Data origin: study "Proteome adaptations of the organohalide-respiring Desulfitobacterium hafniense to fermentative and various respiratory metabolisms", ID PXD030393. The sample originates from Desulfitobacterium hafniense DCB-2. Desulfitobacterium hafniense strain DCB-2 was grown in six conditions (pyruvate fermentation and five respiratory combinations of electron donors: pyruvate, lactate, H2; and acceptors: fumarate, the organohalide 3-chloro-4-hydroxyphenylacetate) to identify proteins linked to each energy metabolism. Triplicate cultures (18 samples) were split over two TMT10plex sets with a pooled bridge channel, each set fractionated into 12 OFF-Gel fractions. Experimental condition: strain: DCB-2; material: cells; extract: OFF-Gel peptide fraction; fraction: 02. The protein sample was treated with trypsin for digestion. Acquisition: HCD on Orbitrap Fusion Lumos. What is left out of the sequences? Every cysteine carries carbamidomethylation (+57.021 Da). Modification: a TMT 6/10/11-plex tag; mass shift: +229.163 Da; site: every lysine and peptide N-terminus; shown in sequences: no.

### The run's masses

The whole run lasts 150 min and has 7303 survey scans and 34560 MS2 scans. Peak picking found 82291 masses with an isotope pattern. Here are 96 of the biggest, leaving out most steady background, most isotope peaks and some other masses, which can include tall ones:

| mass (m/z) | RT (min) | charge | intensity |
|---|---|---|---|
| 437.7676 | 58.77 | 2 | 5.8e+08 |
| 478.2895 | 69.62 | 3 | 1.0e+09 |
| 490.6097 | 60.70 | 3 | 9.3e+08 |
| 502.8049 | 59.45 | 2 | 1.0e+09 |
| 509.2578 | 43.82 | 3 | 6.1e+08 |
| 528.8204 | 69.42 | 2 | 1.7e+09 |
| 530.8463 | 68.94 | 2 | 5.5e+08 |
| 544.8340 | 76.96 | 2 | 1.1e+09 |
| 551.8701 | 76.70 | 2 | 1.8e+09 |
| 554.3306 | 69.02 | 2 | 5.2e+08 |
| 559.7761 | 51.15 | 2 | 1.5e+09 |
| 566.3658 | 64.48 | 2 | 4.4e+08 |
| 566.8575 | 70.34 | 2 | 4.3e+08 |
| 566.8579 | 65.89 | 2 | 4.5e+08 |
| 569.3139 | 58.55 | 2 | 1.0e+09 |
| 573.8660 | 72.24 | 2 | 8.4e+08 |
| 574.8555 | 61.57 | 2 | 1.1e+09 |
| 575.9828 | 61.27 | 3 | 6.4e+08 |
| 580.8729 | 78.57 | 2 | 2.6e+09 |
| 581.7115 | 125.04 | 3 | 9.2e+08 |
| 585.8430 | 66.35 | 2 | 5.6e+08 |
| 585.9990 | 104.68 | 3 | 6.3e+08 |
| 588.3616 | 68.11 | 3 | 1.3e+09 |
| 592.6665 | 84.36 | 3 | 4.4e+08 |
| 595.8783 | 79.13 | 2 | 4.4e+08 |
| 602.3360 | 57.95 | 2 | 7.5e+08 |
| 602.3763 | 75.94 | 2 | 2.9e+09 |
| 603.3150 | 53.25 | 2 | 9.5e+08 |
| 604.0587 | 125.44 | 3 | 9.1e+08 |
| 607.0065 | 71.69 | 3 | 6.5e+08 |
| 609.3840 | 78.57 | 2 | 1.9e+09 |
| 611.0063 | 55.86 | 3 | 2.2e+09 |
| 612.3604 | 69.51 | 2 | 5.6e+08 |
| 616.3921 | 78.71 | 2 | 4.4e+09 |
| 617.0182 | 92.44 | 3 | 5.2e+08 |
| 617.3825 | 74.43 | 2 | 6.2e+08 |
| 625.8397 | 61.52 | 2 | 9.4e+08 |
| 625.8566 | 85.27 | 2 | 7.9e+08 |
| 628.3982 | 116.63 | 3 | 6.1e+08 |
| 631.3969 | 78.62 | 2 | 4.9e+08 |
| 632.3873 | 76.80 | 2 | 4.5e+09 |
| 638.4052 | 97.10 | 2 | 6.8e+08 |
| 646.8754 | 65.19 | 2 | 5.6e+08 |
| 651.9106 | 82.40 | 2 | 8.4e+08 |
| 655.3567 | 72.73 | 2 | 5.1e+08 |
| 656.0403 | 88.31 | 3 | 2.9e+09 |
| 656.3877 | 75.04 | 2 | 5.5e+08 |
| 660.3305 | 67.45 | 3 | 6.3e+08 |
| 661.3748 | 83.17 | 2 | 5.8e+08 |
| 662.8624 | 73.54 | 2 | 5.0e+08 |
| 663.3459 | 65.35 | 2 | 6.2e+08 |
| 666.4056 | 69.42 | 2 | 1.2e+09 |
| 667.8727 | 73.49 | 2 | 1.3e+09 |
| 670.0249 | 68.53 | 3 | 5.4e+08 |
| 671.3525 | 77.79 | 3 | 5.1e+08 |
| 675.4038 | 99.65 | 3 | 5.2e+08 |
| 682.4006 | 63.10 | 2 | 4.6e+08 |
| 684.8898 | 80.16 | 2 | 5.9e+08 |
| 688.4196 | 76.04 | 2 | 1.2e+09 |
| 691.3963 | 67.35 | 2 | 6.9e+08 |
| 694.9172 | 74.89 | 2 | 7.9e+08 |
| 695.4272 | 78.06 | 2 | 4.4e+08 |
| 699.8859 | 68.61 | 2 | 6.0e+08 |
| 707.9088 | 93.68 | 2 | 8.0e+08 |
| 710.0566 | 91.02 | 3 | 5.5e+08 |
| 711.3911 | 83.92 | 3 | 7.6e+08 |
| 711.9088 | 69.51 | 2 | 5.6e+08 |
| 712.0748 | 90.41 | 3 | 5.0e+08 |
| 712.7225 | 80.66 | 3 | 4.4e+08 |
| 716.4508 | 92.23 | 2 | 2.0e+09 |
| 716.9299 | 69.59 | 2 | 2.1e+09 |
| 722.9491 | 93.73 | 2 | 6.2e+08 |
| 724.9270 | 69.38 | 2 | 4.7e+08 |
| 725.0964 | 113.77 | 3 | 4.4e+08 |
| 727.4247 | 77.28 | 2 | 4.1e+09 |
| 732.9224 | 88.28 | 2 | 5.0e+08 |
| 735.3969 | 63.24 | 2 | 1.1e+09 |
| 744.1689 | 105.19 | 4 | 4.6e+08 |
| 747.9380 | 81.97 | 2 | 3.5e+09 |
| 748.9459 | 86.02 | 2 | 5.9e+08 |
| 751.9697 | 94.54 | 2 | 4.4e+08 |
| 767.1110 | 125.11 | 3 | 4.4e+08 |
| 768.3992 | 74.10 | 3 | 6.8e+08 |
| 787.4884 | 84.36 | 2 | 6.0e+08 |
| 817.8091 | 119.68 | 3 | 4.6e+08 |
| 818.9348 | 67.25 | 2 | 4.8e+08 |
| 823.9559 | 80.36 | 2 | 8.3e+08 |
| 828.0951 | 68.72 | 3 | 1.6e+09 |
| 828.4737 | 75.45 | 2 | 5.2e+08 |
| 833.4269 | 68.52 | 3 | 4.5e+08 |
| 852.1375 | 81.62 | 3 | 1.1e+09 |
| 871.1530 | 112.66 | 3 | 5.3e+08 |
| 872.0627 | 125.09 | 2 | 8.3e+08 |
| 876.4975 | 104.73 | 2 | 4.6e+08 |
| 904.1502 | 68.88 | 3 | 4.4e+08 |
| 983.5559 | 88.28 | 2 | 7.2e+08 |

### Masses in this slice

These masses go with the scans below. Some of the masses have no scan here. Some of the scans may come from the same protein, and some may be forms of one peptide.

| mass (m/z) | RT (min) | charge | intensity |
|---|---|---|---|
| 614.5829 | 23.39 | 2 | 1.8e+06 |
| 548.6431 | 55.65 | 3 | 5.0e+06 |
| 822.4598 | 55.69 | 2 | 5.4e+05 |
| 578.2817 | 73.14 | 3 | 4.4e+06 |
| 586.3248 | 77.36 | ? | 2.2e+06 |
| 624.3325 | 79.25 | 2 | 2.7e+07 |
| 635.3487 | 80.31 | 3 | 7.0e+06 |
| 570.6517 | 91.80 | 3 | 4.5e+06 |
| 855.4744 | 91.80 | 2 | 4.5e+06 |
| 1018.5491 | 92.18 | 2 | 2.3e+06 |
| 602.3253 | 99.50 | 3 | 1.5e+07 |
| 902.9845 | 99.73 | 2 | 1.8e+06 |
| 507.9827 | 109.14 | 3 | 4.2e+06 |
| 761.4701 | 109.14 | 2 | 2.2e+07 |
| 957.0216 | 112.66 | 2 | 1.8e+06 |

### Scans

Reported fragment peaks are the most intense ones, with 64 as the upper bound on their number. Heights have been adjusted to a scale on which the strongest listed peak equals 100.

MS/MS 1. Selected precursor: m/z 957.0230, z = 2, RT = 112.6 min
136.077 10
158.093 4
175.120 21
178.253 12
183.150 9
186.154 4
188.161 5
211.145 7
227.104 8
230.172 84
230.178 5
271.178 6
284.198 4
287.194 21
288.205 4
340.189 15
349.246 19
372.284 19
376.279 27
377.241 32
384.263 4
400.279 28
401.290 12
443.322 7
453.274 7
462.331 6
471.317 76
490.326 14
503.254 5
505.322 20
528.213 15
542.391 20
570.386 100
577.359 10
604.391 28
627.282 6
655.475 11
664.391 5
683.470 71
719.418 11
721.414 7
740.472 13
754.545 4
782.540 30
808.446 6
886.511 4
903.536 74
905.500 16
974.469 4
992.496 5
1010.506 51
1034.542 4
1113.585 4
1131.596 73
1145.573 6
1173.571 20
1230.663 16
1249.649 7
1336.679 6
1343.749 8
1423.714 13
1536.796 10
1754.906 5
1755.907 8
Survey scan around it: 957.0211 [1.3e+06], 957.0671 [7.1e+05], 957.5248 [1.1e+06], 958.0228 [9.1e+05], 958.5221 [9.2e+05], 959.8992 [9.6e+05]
Ranked matches:
- FLSSGSSDYPIELLR (confidence 99%)
From: Oligopeptidase F (Dhaf_3050, B8G012)
Assignments:
136.077 10 imm Y
158.093 4 y1-NH3
175.120 21 y1
178.253 12 ?
183.150 9 ?
186.154 4 ?
188.161 5 ?
211.145 7 ?
227.104 8 ?
230.172 84 tag ion
230.178 5 ?
271.178 6 y2-NH3
284.198 4 ?
287.194 21 ?
288.205 4 y2
340.189 15 int. PIE
349.246 19 a1
372.284 19 ?
376.279 27 ?
377.241 32 b1
384.263 4 y3-NH3
400.279 28 ?
401.290 12 y3
443.322 7 ?
453.274 7 int. PIEL
462.331 6 a2
471.317 76 ?
490.326 14 b2
503.254 5 int. YPIE
505.322 20 ?
528.213 15 ?
542.391 20 ?
570.386 100 ?
577.359 10 b3
604.391 28 ?
627.282 6 ?
655.475 11 ?
664.391 5 b4
683.470 71 ?
719.418 11 ?
721.414 7 b5
740.472 13 y6
754.545 4 ?
782.540 30 ?
808.446 6 b6
886.511 4 y7-NH3
903.536 74 y7
905.500 16 ?
974.469 4 ?
992.496 5 b8-H2O
1010.506 51 b8
1034.542 4 ?
1113.585 4 ?
1131.596 73 ?
1145.573 6 a9
1173.571 20 b9
1230.663 16 ?
1249.649 7 y11
1336.679 6 y12
1343.749 8 ?
1423.714 13 y13
1536.796 10 y14
1754.906 5 ?
1755.907 8 ?
Likely co-fragmented peptide: GIAVIVPEWDVEK (2+, m/z 957.07): 376.279 y1, 400.279 b2, 471.317 b3, 505.322 y2, 570.386 b4, 604.391 y3, 683.470 b5, 719.418 y4, 782.540 b6, 905.500 y5, 1034.542 y6, 1131.596 y7, 1230.663 y8, 1343.749 y9

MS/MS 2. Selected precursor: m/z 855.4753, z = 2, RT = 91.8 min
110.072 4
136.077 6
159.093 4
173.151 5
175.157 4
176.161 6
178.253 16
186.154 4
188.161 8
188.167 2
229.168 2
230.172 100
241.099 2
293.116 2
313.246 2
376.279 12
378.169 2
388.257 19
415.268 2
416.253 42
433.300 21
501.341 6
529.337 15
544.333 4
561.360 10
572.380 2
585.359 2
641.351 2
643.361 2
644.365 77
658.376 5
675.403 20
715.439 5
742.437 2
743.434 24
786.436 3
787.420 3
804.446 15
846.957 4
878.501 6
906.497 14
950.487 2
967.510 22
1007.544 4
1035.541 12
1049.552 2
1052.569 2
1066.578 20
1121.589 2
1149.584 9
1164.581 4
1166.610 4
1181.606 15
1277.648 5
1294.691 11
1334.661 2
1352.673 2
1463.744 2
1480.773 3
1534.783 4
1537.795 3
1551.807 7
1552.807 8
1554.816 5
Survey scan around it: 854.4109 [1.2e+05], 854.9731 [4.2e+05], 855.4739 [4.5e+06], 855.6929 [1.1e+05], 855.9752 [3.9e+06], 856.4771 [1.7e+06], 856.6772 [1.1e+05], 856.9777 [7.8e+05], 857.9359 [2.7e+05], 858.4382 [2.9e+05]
Ranked matches:
- WIDVYENQGK (confidence 99%)
From: Oligopeptidase F (Dhaf_3050, B8G012)
Assignments:
110.072 4 ?
136.077 6 imm Y
159.093 4 imm W
173.151 5 ?
175.157 4 ?
176.161 6 ?
178.253 16 ?
186.154 4 ?
188.161 8 ?
188.167 2 ?
229.168 2 ?
230.172 100 tag ion
241.099 2 ?
293.116 2 int. YE
313.246 2 ?
376.279 12 y1
378.169 2 int. DVY
388.257 19 a1
415.268 2 ?
416.253 42 b1
433.300 21 y2
501.341 6 a2
529.337 15 b2
544.333 4 y3-NH3
561.360 10 y3
572.380 2 ?
585.359 2 ?
641.351 2 ?
643.361 2 ?
644.365 77 b3
658.376 5 y4-NH3
675.403 20 y4
715.439 5 a4
742.437 2 ?
743.434 24 b4
786.436 3 y5-H2O
787.420 3 y5-NH3
804.446 15 y5
846.957 4 precursor-NH3^2+
878.501 6 a5
906.497 14 b5
950.487 2 y6-NH3
967.510 22 y6
1007.544 4 a6
1035.541 12 b6
1049.552 2 y7-NH3
1052.569 2 ?
1066.578 20 y7
1121.589 2 a7
1149.584 9 b7
1164.581 4 y8-NH3
1166.610 4 ?
1181.606 15 y8
1277.648 5 b8
1294.691 11 y9
1334.661 2 b9
1352.673 2 ?
1463.744 2 ?
1480.773 3 ?
1534.783 4 ?
1537.795 3 ?
1551.807 7 ?
1552.807 8 ?
1554.816 5 ?

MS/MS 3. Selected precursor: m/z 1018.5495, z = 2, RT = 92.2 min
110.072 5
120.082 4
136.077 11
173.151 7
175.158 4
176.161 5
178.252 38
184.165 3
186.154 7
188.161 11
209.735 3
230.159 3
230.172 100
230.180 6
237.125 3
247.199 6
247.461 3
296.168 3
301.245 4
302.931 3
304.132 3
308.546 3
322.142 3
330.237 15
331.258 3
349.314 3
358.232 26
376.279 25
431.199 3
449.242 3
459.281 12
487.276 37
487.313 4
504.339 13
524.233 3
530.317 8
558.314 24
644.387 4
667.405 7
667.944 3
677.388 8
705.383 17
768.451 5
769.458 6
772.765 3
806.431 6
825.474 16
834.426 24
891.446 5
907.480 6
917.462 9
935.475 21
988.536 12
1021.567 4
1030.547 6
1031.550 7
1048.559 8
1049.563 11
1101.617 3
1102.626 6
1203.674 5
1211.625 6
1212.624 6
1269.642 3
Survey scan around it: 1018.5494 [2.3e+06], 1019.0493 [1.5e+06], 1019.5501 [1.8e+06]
Ranked matches:
- QEAFETLYGTYQK (confidence 99%)
From: Oligopeptidase F (Dhaf_3050, B8G012)
Assignments:
110.072 5 ?
120.082 4 imm F
136.077 11 imm Y
173.151 7 ?
175.158 4 ?
176.161 5 ?
178.252 38 ?
184.165 3 ?
186.154 7 ?
188.161 11 ?
209.735 3 ?
230.159 3 ?
230.172 100 tag ion
230.180 6 ?
237.125 3 ?
247.199 6 ?
247.461 3 ?
296.168 3 ?
301.245 4 ?
302.931 3 ?
304.132 3 int. YGT-H2O
308.546 3 ?
322.142 3 int. YGT
330.237 15 a1
331.258 3 ?
349.314 3 ?
358.232 26 b1
376.279 25 y1
431.199 3 ?
449.242 3 ?
459.281 12 a2
487.276 37 b2
487.313 4 y2-NH3
504.339 13 y2
524.233 3 ?
530.317 8 a3
558.314 24 b3
644.387 4 ?
667.405 7 y3
667.944 3 ?
677.388 8 a4
705.383 17 b4
768.451 5 y4
769.458 6 ?
772.765 3 ?
806.431 6 a5
825.474 16 y5
834.426 24 b5
891.446 5 ?
907.480 6 a6
917.462 9 b6-H2O
935.475 21 b6
988.536 12 y6
1021.567 4 ?
1030.547 6 b7-H2O
1031.550 7 b7-H2O isotope
1048.559 8 b7
1049.563 11 ?
1101.617 3 y7
1102.626 6 ?
1203.674 5 ?
1211.625 6 b8
1212.624 6 b8 isotope
1269.642 3 ?

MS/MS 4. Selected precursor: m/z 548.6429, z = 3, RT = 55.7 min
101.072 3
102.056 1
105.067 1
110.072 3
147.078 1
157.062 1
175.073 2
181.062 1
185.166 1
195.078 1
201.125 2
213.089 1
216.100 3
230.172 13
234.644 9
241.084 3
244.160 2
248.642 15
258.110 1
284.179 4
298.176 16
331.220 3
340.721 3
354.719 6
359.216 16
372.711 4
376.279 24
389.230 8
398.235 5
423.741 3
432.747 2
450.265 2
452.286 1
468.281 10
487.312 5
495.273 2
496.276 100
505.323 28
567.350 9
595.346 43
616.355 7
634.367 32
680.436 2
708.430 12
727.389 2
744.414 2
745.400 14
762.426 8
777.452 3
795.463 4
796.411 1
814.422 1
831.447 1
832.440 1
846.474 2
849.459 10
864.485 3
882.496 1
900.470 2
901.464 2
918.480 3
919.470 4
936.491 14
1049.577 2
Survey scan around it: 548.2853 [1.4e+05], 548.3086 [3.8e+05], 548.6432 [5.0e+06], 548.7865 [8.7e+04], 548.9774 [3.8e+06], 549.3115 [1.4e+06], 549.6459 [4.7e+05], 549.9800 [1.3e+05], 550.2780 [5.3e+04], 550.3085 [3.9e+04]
Ranked matches:
- EHVLSSQEEK (confidence 99%)
From: Oligopeptidase F (Dhaf_3050, B8G012)
Assignments:
101.072 3 imm Q
102.056 1 imm E
105.067 1 ?
110.072 3 imm H
147.078 1 int. SS-CO
157.062 1 int. SS-H2O
175.073 2 int. SS
181.062 1 ?
185.166 1 ?
195.078 1 ?
201.125 2 int. LS
213.089 1 ?
216.100 3 int. SQ
230.172 13 tag ion
234.644 9 ?
241.084 3 ?
244.160 2 y2-H2O^2+
248.642 15 b2^2+
258.110 1 int. QE
284.179 4 ?
298.176 16 b3^2+
331.220 3 a1
340.721 3 ?
354.719 6 b4^2+
359.216 16 b1
372.711 4 y4-H2O^2+
376.279 24 y1
389.230 8 b5-H2O^2+
398.235 5 b5^2+
423.741 3 ?
432.747 2 b6-H2O^2+
450.265 2 ?
452.286 1 ?
468.281 10 a2
487.312 5 y2-H2O
495.273 2 ?
496.276 100 b2
505.323 28 y2
567.350 9 a3
595.346 43 b3
616.355 7 y3-H2O
634.367 32 y3
680.436 2 a4
708.430 12 b4
727.389 2 ?
744.414 2 y4-H2O
745.400 14 y4-NH3
762.426 8 y4
777.452 3 b5-H2O
795.463 4 b5
796.411 1 ?
814.422 1 ?
831.447 1 y5-H2O
832.440 1 y5-NH3
846.474 2 ?
849.459 10 y5
864.485 3 b6-H2O
882.496 1 b6
900.470 2 ?
901.464 2 ?
918.480 3 y6-H2O
919.470 4 y6-NH3
936.491 14 y6
1049.577 2 y7

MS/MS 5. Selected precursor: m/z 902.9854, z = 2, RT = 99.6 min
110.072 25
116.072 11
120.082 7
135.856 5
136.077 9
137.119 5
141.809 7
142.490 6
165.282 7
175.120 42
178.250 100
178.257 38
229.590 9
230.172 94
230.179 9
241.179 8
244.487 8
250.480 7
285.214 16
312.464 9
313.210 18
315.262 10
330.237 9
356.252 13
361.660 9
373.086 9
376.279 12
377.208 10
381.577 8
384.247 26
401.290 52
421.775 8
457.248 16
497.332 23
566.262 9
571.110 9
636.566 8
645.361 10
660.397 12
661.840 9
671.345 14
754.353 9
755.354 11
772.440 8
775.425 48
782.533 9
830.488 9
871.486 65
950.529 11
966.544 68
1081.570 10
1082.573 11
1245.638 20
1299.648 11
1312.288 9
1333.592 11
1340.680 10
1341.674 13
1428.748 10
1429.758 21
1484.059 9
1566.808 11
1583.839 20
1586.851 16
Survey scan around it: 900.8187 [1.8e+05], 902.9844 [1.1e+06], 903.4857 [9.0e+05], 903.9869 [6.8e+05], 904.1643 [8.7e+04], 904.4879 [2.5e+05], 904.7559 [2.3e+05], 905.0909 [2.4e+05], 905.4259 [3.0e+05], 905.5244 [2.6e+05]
Ranked matches:
- M[Oxidation]ALYDHALEDILR (confidence 98%)
From: Oligopeptidase F (Dhaf_3050, B8G012)
Assignments:
110.072 25 imm H
116.072 11 ?
120.082 7 ?
135.856 5 ?
136.077 9 imm Y
137.119 5 ?
141.809 7 ?
142.490 6 ?
165.282 7 ?
175.120 42 y1
178.250 100 ?
178.257 38 ?
229.590 9 ?
230.172 94 tag ion
230.179 9 ?
241.179 8 ?
244.487 8 ?
250.480 7 ?
285.214 16 ?
312.464 9 ?
313.210 18 ?
315.262 10 ?
330.237 9 ?
356.252 13 ?
361.660 9 ?
373.086 9 ?
376.279 12 ?
377.208 10 b1
381.577 8 ?
384.247 26 b2-CH4SO
401.290 52 y3
421.775 8 ?
457.248 16 ?
497.332 23 b3-CH4SO
566.262 9 ?
571.110 9 ?
636.566 8 ?
645.361 10 y5
660.397 12 b4-CH4SO
661.840 9 ?
671.345 14 ?
754.353 9 ?
755.354 11 ?
772.440 8 ?
775.425 48 b5-CH4SO
782.533 9 ?
830.488 9 ?
871.486 65 ?
950.529 11 ?
966.544 68 y8
1081.570 10 y9
1082.573 11 y9 isotope
1245.638 20 ?
1299.648 11 ?
1312.288 9 ?
1333.592 11 ?
1340.680 10 b10-CH4SO
1341.674 13 b10-CH4SO isotope
1428.748 10 y12
1429.758 21 ?
1484.059 9 ?
1566.808 11 ?
1583.839 20 ?
1586.851 16 ?

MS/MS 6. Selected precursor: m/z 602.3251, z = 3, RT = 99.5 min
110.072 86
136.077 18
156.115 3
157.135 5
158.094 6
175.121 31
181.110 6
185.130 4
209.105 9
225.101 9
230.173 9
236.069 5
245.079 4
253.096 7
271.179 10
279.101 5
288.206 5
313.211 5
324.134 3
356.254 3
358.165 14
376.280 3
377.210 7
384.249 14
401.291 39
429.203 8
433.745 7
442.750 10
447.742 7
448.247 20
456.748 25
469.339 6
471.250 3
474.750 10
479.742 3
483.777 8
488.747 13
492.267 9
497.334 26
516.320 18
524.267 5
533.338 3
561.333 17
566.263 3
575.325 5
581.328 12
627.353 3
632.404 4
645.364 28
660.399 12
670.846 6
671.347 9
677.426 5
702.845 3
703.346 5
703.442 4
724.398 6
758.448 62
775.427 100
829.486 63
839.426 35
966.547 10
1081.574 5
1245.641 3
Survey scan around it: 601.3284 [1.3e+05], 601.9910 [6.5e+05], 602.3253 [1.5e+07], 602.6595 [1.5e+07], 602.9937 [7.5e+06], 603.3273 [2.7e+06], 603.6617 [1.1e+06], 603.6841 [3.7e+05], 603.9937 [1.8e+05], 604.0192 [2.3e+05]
Same neutral mass as scan 5, in a different charge state and at about the same time. Recurring here: scan 5's b1, y1, y3, y5, y8 and y9.
Ranked matches:
- M[Oxidation]ALYDHALEDILR (confidence 99%)
From: Oligopeptidase F (Dhaf_3050, B8G012)
Assignments:
110.072 86 imm H
136.077 18 imm Y
156.115 3 ?
157.135 5 int. AL-CO
158.094 6 y1-NH3
175.121 31 y1
181.110 6 int. HA-CO
185.130 4 int. AL
209.105 9 int. HA
225.101 9 int. DH-CO
230.173 9 tag ion
236.069 5 ?
245.079 4 int. ED
253.096 7 int. DH
271.179 10 y2-NH3
279.101 5 int. YD
288.206 5 y2
313.211 5 ?
324.134 3 int. DHA
356.254 3 ?
358.165 14 int. LED
376.280 3 ?
377.210 7 b1
384.249 14 b2-CH4SO
401.291 39 y3
429.203 8 int. ALED
433.745 7 ?
442.750 10 ?
447.742 7 ?
448.247 20 b2
456.748 25 ?
469.339 6 ?
471.250 3 int. LEDI
474.750 10 ?
479.742 3 b6-H2O^2+
483.777 8 y8^2+
488.747 13 b6^2+
492.267 9 ?
497.334 26 b3-CH4SO
516.320 18 y4
524.267 5 b7^2+
533.338 3 a3
561.333 17 b3
566.263 3 ?
575.325 5 ?
581.328 12 ?
627.353 3 y5-H2O
632.404 4 ?
645.364 28 y5
660.399 12 b4-CH4SO
670.846 6 ?
671.347 9 ?
677.426 5 ?
702.845 3 b10^2+
703.346 5 ?
703.442 4 ?
724.398 6 b4
758.448 62 y6
775.427 100 b5-CH4SO
829.486 63 y7
839.426 35 b5
966.547 10 y8
1081.574 5 y9
1245.641 3 ?

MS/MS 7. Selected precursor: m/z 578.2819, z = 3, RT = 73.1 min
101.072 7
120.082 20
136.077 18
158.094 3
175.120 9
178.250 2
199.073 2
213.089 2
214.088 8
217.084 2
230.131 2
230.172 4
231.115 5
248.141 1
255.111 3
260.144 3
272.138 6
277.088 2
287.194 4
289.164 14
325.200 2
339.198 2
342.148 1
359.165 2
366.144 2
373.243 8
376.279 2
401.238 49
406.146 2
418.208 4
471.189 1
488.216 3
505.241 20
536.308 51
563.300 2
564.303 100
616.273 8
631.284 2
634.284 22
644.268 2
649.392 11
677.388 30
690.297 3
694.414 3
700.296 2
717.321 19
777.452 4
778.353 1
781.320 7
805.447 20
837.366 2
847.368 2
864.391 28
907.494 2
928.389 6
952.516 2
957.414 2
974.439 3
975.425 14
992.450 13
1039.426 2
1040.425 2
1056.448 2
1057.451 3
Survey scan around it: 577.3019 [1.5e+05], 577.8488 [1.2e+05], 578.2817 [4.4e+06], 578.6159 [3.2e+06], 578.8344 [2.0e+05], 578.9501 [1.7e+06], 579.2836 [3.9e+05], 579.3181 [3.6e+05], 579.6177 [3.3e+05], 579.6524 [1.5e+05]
Ranked matches:
- GNYIQFM[Oxidation]ESENR (confidence 99%)
From: Oligopeptidase F (Dhaf_3050, B8G012)
Assignments:
101.072 7 imm Q
120.082 20 imm F
136.077 18 imm Y
158.094 3 y1-NH3
175.120 9 y1
178.250 2 ?
199.073 2 int. ES-H2O
213.089 2 ?
214.088 8 ?
217.084 2 int. ES
230.131 2 ?
230.172 4 tag ion
231.115 5 ?
248.141 1 ?
255.111 3 ?
260.144 3 ?
272.138 6 y2-NH3
277.088 2 int. M[Oxidation]E
287.194 4 b1
289.164 14 y2
325.200 2 ?
339.198 2 ?
342.148 1 ?
359.165 2 ?
366.144 2 ?
373.243 8 a2
376.279 2 ?
401.238 49 b2
406.146 2 ?
418.208 4 y3
471.189 1 ?
488.216 3 y4-NH3
505.241 20 y4
536.308 51 a3
563.300 2 ?
564.303 100 b3
616.273 8 y5-H2O
631.284 2 ?
634.284 22 y5
644.268 2 ?
649.392 11 a4
677.388 30 b4
690.297 3 ?
694.414 3 ?
700.296 2 ?
717.321 19 y6-CH4SO
777.452 4 a5
778.353 1 ?
781.320 7 y6
805.447 20 b5
837.366 2 ?
847.368 2 ?
864.391 28 y7-CH4SO
907.494 2 ?
928.389 6 y7
952.516 2 b6
957.414 2 ?
974.439 3 ?
975.425 14 ?
992.450 13 y8-CH4SO
1039.426 2 y8-NH3
1040.425 2 y8-NH3 isotope
1056.448 2 y8
1057.451 3 y8 isotope

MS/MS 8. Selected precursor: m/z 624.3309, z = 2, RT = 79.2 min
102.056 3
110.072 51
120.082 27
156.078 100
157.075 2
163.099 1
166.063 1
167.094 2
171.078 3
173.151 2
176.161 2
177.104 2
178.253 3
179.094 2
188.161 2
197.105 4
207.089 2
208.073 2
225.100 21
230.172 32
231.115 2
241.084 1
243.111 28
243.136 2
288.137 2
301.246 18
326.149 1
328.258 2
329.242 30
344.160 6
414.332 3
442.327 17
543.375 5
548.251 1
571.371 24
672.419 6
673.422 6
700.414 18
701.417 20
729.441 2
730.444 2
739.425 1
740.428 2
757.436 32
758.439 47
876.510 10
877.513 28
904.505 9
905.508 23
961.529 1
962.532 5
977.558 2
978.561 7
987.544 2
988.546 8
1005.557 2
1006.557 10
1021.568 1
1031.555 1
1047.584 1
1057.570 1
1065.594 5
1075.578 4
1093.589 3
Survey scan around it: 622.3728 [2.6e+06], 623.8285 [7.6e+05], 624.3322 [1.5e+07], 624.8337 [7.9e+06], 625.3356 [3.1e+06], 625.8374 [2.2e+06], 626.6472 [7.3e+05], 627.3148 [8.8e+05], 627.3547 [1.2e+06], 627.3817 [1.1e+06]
Ranked matches:
- VLEEGFTSH (confidence 99%)
From: Oligopeptidase F (Dhaf_3050, B8G012)
Assignments:
102.056 3 imm E
110.072 51 imm H
120.082 27 imm F
156.078 100 y1
157.075 2 ?
163.099 1 ?
166.063 1 ?
167.094 2 ?
171.078 3 ?
173.151 2 ?
176.161 2 ?
177.104 2 ?
178.253 3 ?
179.094 2 ?
188.161 2 ?
197.105 4 ?
207.089 2 ?
208.073 2 ?
225.100 21 y2-H2O
230.172 32 tag ion
231.115 2 ?
241.084 1 ?
243.111 28 y2
243.136 2 int. LE
288.137 2 ?
301.246 18 a1
326.149 1 y3-H2O
328.258 2 ?
329.242 30 b1
344.160 6 y3
414.332 3 a2
442.327 17 b2
543.375 5 a3
548.251 1 y5
571.371 24 b3
672.419 6 a4
673.422 6 ?
700.414 18 b4
701.417 20 ?
729.441 2 a5
730.444 2 ?
739.425 1 b5-H2O
740.428 2 ?
757.436 32 b5
758.439 47 ?
876.510 10 a6
877.513 28 ?
904.505 9 b6
905.508 23 ?
961.529 1 ?
962.532 5 ?
977.558 2 a7
978.561 7 ?
987.544 2 b7-H2O
988.546 8 ?
1005.557 2 b7
1006.557 10 ?
1021.568 1 ?
1031.555 1 ?
1047.584 1 ?
1057.570 1 ?
1065.594 5 ?
1075.578 4 ?
1093.589 3 ?

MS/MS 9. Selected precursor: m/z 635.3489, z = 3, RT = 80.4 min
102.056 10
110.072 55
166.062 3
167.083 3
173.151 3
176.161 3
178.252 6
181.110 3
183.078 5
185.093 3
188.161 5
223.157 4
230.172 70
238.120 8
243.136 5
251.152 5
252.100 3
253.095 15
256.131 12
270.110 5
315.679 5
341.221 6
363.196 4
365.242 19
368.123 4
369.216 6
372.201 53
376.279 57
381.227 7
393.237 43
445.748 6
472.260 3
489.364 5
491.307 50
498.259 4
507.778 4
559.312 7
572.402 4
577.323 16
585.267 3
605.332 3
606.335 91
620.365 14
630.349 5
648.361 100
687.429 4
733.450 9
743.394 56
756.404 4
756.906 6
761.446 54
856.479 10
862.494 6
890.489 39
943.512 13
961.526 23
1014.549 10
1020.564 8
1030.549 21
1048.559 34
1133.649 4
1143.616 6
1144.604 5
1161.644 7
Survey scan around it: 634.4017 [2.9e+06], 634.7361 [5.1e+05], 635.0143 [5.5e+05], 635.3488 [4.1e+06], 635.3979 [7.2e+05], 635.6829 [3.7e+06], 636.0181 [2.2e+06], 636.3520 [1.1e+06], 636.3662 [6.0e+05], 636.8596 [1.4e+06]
Ranked matches:
- YPSAIEASLHDDK (confidence 99%)
From: Oligopeptidase F (Dhaf_3050, B8G012)
Assignments:
102.056 10 imm E
110.072 55 imm H
166.062 3 ?
167.083 3 int. PS-H2O
173.151 3 ?
176.161 3 ?
178.252 6 ?
181.110 3 ?
183.078 5 ?
185.093 3 int. PS
188.161 5 ?
223.157 4 int. LH-CO
230.172 70 tag ion
238.120 8 int. PSA-H2O
243.136 5 int. IE
251.152 5 int. LH
252.100 3 ?
253.095 15 int. HD
256.131 12 int. PSA
270.110 5 ?
315.679 5 ?
341.221 6 ?
363.196 4 y4-H2O^2+
365.242 19 a1
368.123 4 int. HDD
369.216 6 int. PSAI
372.201 53 y4^2+
376.279 57 y1
381.227 7 ?
393.237 43 b1
445.748 6 ?
472.260 3 y6^2+
489.364 5 ?
491.307 50 y2
498.259 4 int. PSAIE
507.778 4 y7^2+
559.312 7 b3-H2O
572.402 4 ?
577.323 16 b3
585.267 3 ?
605.332 3 ?
606.335 91 y3
620.365 14 a4
630.349 5 b4-H2O
648.361 100 b4
687.429 4 ?
733.450 9 a5
743.394 56 y4
756.404 4 y12^2+
756.906 6 y12^2+ isotope
761.446 54 b5
856.479 10 y5
862.494 6 a6
890.489 39 b6
943.512 13 y6
961.526 23 b7
1014.549 10 y7
1020.564 8 a8
1030.549 21 b8-H2O
1048.559 34 b8
1133.649 4 a9
1143.616 6 ?
1144.604 5 ?
1161.644 7 b9

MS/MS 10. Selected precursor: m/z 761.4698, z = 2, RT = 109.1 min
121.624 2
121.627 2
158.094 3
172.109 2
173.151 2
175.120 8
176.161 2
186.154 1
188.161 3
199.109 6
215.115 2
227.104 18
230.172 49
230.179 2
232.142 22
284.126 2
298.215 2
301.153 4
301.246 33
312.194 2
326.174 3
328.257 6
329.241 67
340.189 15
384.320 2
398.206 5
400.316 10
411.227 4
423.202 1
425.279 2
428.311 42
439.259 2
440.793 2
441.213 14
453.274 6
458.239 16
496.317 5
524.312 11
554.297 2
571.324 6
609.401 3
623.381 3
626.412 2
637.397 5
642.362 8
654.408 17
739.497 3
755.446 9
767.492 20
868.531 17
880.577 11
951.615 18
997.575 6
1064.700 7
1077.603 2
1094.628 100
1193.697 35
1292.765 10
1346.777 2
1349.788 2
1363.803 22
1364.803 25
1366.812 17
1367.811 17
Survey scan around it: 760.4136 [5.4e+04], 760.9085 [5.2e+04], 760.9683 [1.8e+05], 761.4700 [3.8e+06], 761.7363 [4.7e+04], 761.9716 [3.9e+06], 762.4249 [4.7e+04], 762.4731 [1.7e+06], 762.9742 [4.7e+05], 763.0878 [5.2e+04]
Ranked matches:
- VVPEILALPEGR (confidence 99%)
From: Oligopeptidase F (Dhaf_3050, B8G012)
Assignments:
121.624 2 ?
121.627 2 ?
158.094 3 y1-NH3
172.109 2 ?
173.151 2 ?
175.120 8 y1
176.161 2 ?
186.154 1 ?
188.161 3 ?
199.109 6 int. PE-CO
215.115 2 y2-NH3
227.104 18 int. PE
230.172 49 tag ion
230.179 2 ?
232.142 22 y2
284.126 2 int. PEG
298.215 2 int. ILA
301.153 4 ?
301.246 33 a1
312.194 2 ?
326.174 3 int. VPE
328.257 6 ?
329.241 67 b1
340.189 15 int. PEI
384.320 2 ?
398.206 5 ?
400.316 10 a2
411.227 4 int. ALPE
423.202 1 ?
425.279 2 ?
428.311 42 b2
439.259 2 int. VPEI
440.793 2 ?
441.213 14 y4-NH3
453.274 6 int. PEIL
458.239 16 y4
496.317 5 ?
524.312 11 int. PEILA
554.297 2 y5-NH3
571.324 6 y5
609.401 3 ?
623.381 3 ?
626.412 2 a4
637.397 5 int. PEILAL
642.362 8 y6
654.408 17 b4
739.497 3 a5
755.446 9 y7
767.492 20 b5
868.531 17 y8
880.577 11 b6
951.615 18 b7
997.575 6 y9
1064.700 7 b8
1077.603 2 y10-NH3
1094.628 100 y10
1193.697 35 y11
1292.765 10 ?
1346.777 2 ?
1349.788 2 ?
1363.803 22 ?
1364.803 25 ?
1366.812 17 ?
1367.811 17 ?

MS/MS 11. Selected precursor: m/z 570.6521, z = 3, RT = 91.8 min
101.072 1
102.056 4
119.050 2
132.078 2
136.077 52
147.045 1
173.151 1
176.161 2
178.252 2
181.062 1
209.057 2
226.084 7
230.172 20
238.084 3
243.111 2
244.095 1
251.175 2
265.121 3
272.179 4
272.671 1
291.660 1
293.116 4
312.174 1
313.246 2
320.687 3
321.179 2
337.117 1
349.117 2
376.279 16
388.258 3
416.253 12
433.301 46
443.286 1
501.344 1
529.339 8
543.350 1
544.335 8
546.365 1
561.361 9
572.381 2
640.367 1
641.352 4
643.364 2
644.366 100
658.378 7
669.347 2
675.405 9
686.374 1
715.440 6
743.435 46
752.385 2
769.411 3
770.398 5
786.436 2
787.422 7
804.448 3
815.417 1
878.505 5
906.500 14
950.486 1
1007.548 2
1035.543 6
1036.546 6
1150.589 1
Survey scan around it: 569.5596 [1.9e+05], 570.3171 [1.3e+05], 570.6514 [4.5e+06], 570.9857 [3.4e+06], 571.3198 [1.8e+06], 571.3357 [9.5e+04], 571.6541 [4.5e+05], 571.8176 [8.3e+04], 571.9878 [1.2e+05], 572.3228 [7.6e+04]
The same neutral mass as scan 2, at another charge and at about the same time. The peaks in common include scan 2's b4, b5, b6, y1, y2, y3, y4 and y5.
Ranked matches:
- WIDVYENQGK (confidence 99%)
From: Oligopeptidase F (Dhaf_3050, B8G012)
Assignments:
101.072 1 imm Q
102.056 4 imm E
119.050 2 ?
132.078 2 ?
136.077 52 imm Y
147.045 1 ?
173.151 1 ?
176.161 2 ?
178.252 2 ?
181.062 1 ?
209.057 2 ?
226.084 7 int. EN-H2O
230.172 20 tag ion
238.084 3 ?
243.111 2 int. NQ
244.095 1 int. EN
251.175 2 ?
265.121 3 int. YE-CO
272.179 4 ?
272.671 1 y3-NH3^2+
291.660 1 ?
293.116 4 int. YE
312.174 1 ?
313.246 2 ?
320.687 3 ?
321.179 2 ?
337.117 1 ?
349.117 2 ?
376.279 16 y1
388.258 3 a1
416.253 12 b1
433.301 46 y2
443.286 1 ?
501.344 1 a2
529.339 8 b2
543.350 1 y3-H2O
544.335 8 y3-NH3
546.365 1 ?
561.361 9 y3
572.381 2 ?
640.367 1 ?
641.352 4 ?
643.364 2 ?
644.366 100 b3
658.378 7 y4-NH3
669.347 2 ?
675.405 9 y4
686.374 1 ?
715.440 6 a4
743.435 46 b4
752.385 2 ?
769.411 3 ?
770.398 5 ?
786.436 2 y5-H2O
787.422 7 y5-NH3
804.448 3 y5
815.417 1 ?
878.505 5 a5
906.500 14 b5
950.486 1 y6-NH3
1007.548 2 a6
1035.543 6 b6
1036.546 6 b6 isotope
1150.589 1 ?

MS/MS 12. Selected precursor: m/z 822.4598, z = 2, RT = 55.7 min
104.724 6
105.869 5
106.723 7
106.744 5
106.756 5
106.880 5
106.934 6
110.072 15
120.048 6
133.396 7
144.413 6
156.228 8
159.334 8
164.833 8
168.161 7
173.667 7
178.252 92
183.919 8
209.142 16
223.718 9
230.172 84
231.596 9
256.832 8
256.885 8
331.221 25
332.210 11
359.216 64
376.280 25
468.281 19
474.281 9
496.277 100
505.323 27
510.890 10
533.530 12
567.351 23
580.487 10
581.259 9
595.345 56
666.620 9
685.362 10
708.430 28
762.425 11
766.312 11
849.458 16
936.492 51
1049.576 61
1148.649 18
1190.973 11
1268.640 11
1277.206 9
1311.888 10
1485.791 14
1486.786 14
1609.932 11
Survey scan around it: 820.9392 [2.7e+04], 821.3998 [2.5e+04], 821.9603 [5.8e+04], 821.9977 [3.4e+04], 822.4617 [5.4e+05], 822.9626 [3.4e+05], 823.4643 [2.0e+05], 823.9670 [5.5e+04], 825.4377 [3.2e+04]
The same neutral mass as scan 4, in a different charge state and at about the same time. Shared peaks include scan 4's b3, b4, y1, y2, y4, y5, y6 and y7.
Ranked matches:
- EHVLSSQEEK (confidence 99%)
From: Oligopeptidase F (Dhaf_3050, B8G012)
Assignments:
104.724 6 ?
105.869 5 ?
106.723 7 ?
106.744 5 ?
106.756 5 ?
106.880 5 ?
106.934 6 ?
110.072 15 imm H
120.048 6 ?
133.396 7 ?
144.413 6 ?
156.228 8 ?
159.334 8 ?
164.833 8 ?
168.161 7 ?
173.667 7 ?
178.252 92 ?
183.919 8 ?
209.142 16 ?
223.718 9 ?
230.172 84 tag ion
231.596 9 ?
256.832 8 ?
256.885 8 ?
331.221 25 a1
332.210 11 ?
359.216 64 b1
376.280 25 y1
468.281 19 a2
474.281 9 ?
496.277 100 b2
505.323 27 y2
510.890 10 ?
533.530 12 ?
567.351 23 a3
580.487 10 ?
581.259 9 ?
595.345 56 b3
666.620 9 ?
685.362 10 ?
708.430 28 b4
762.425 11 y4
766.312 11 ?
849.458 16 y5
936.492 51 y6
1049.576 61 y7
1148.649 18 y8
1190.973 11 ?
1268.640 11 b9
1277.206 9 ?
1311.888 10 ?
1485.791 14 ?
1486.786 14 ?
1609.932 11 ?

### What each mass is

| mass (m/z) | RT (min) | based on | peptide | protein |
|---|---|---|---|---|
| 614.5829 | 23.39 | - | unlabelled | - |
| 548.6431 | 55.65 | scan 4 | EHVLSSQEEK | Oligopeptidase F (B8G012) |
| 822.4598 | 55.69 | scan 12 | EHVLSSQEEK | Oligopeptidase F (B8G012) |
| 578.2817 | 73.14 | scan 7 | GNYIQFM[Oxidation]ESENR | Oligopeptidase F (B8G012) |
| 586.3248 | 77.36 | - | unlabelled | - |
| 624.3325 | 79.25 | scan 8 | VLEEGFTSH | Oligopeptidase F (B8G012) |
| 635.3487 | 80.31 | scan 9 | YPSAIEASLHDDK | Oligopeptidase F (B8G012) |
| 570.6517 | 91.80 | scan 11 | WIDVYENQGK | Oligopeptidase F (B8G012) |
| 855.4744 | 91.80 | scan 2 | WIDVYENQGK | Oligopeptidase F (B8G012) |
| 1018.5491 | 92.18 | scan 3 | QEAFETLYGTYQK | Oligopeptidase F (B8G012) |
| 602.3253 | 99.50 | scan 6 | M[Oxidation]ALYDHALEDILR | Oligopeptidase F (B8G012) |
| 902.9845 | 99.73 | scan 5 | M[Oxidation]ALYDHALEDILR | Oligopeptidase F (B8G012) |
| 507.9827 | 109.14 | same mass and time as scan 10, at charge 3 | VVPEILALPEGR | Oligopeptidase F (B8G012) |
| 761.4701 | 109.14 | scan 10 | VVPEILALPEGR | Oligopeptidase F (B8G012) |
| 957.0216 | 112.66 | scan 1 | FLSSGSSDYPIELLR | Oligopeptidase F (B8G012) |

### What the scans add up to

- Scans 1, 2, 3, 4, 5, 6, 7, 8, 9, 10, 11 and 12: 9 peptides of Oligopeptidase F (Dhaf_3050, B8G012). These scans cover residues 113-124, 135-147, 150-159, 201-212, 216-228, 253-265, 341-359 and 555-569 of its 599 residues.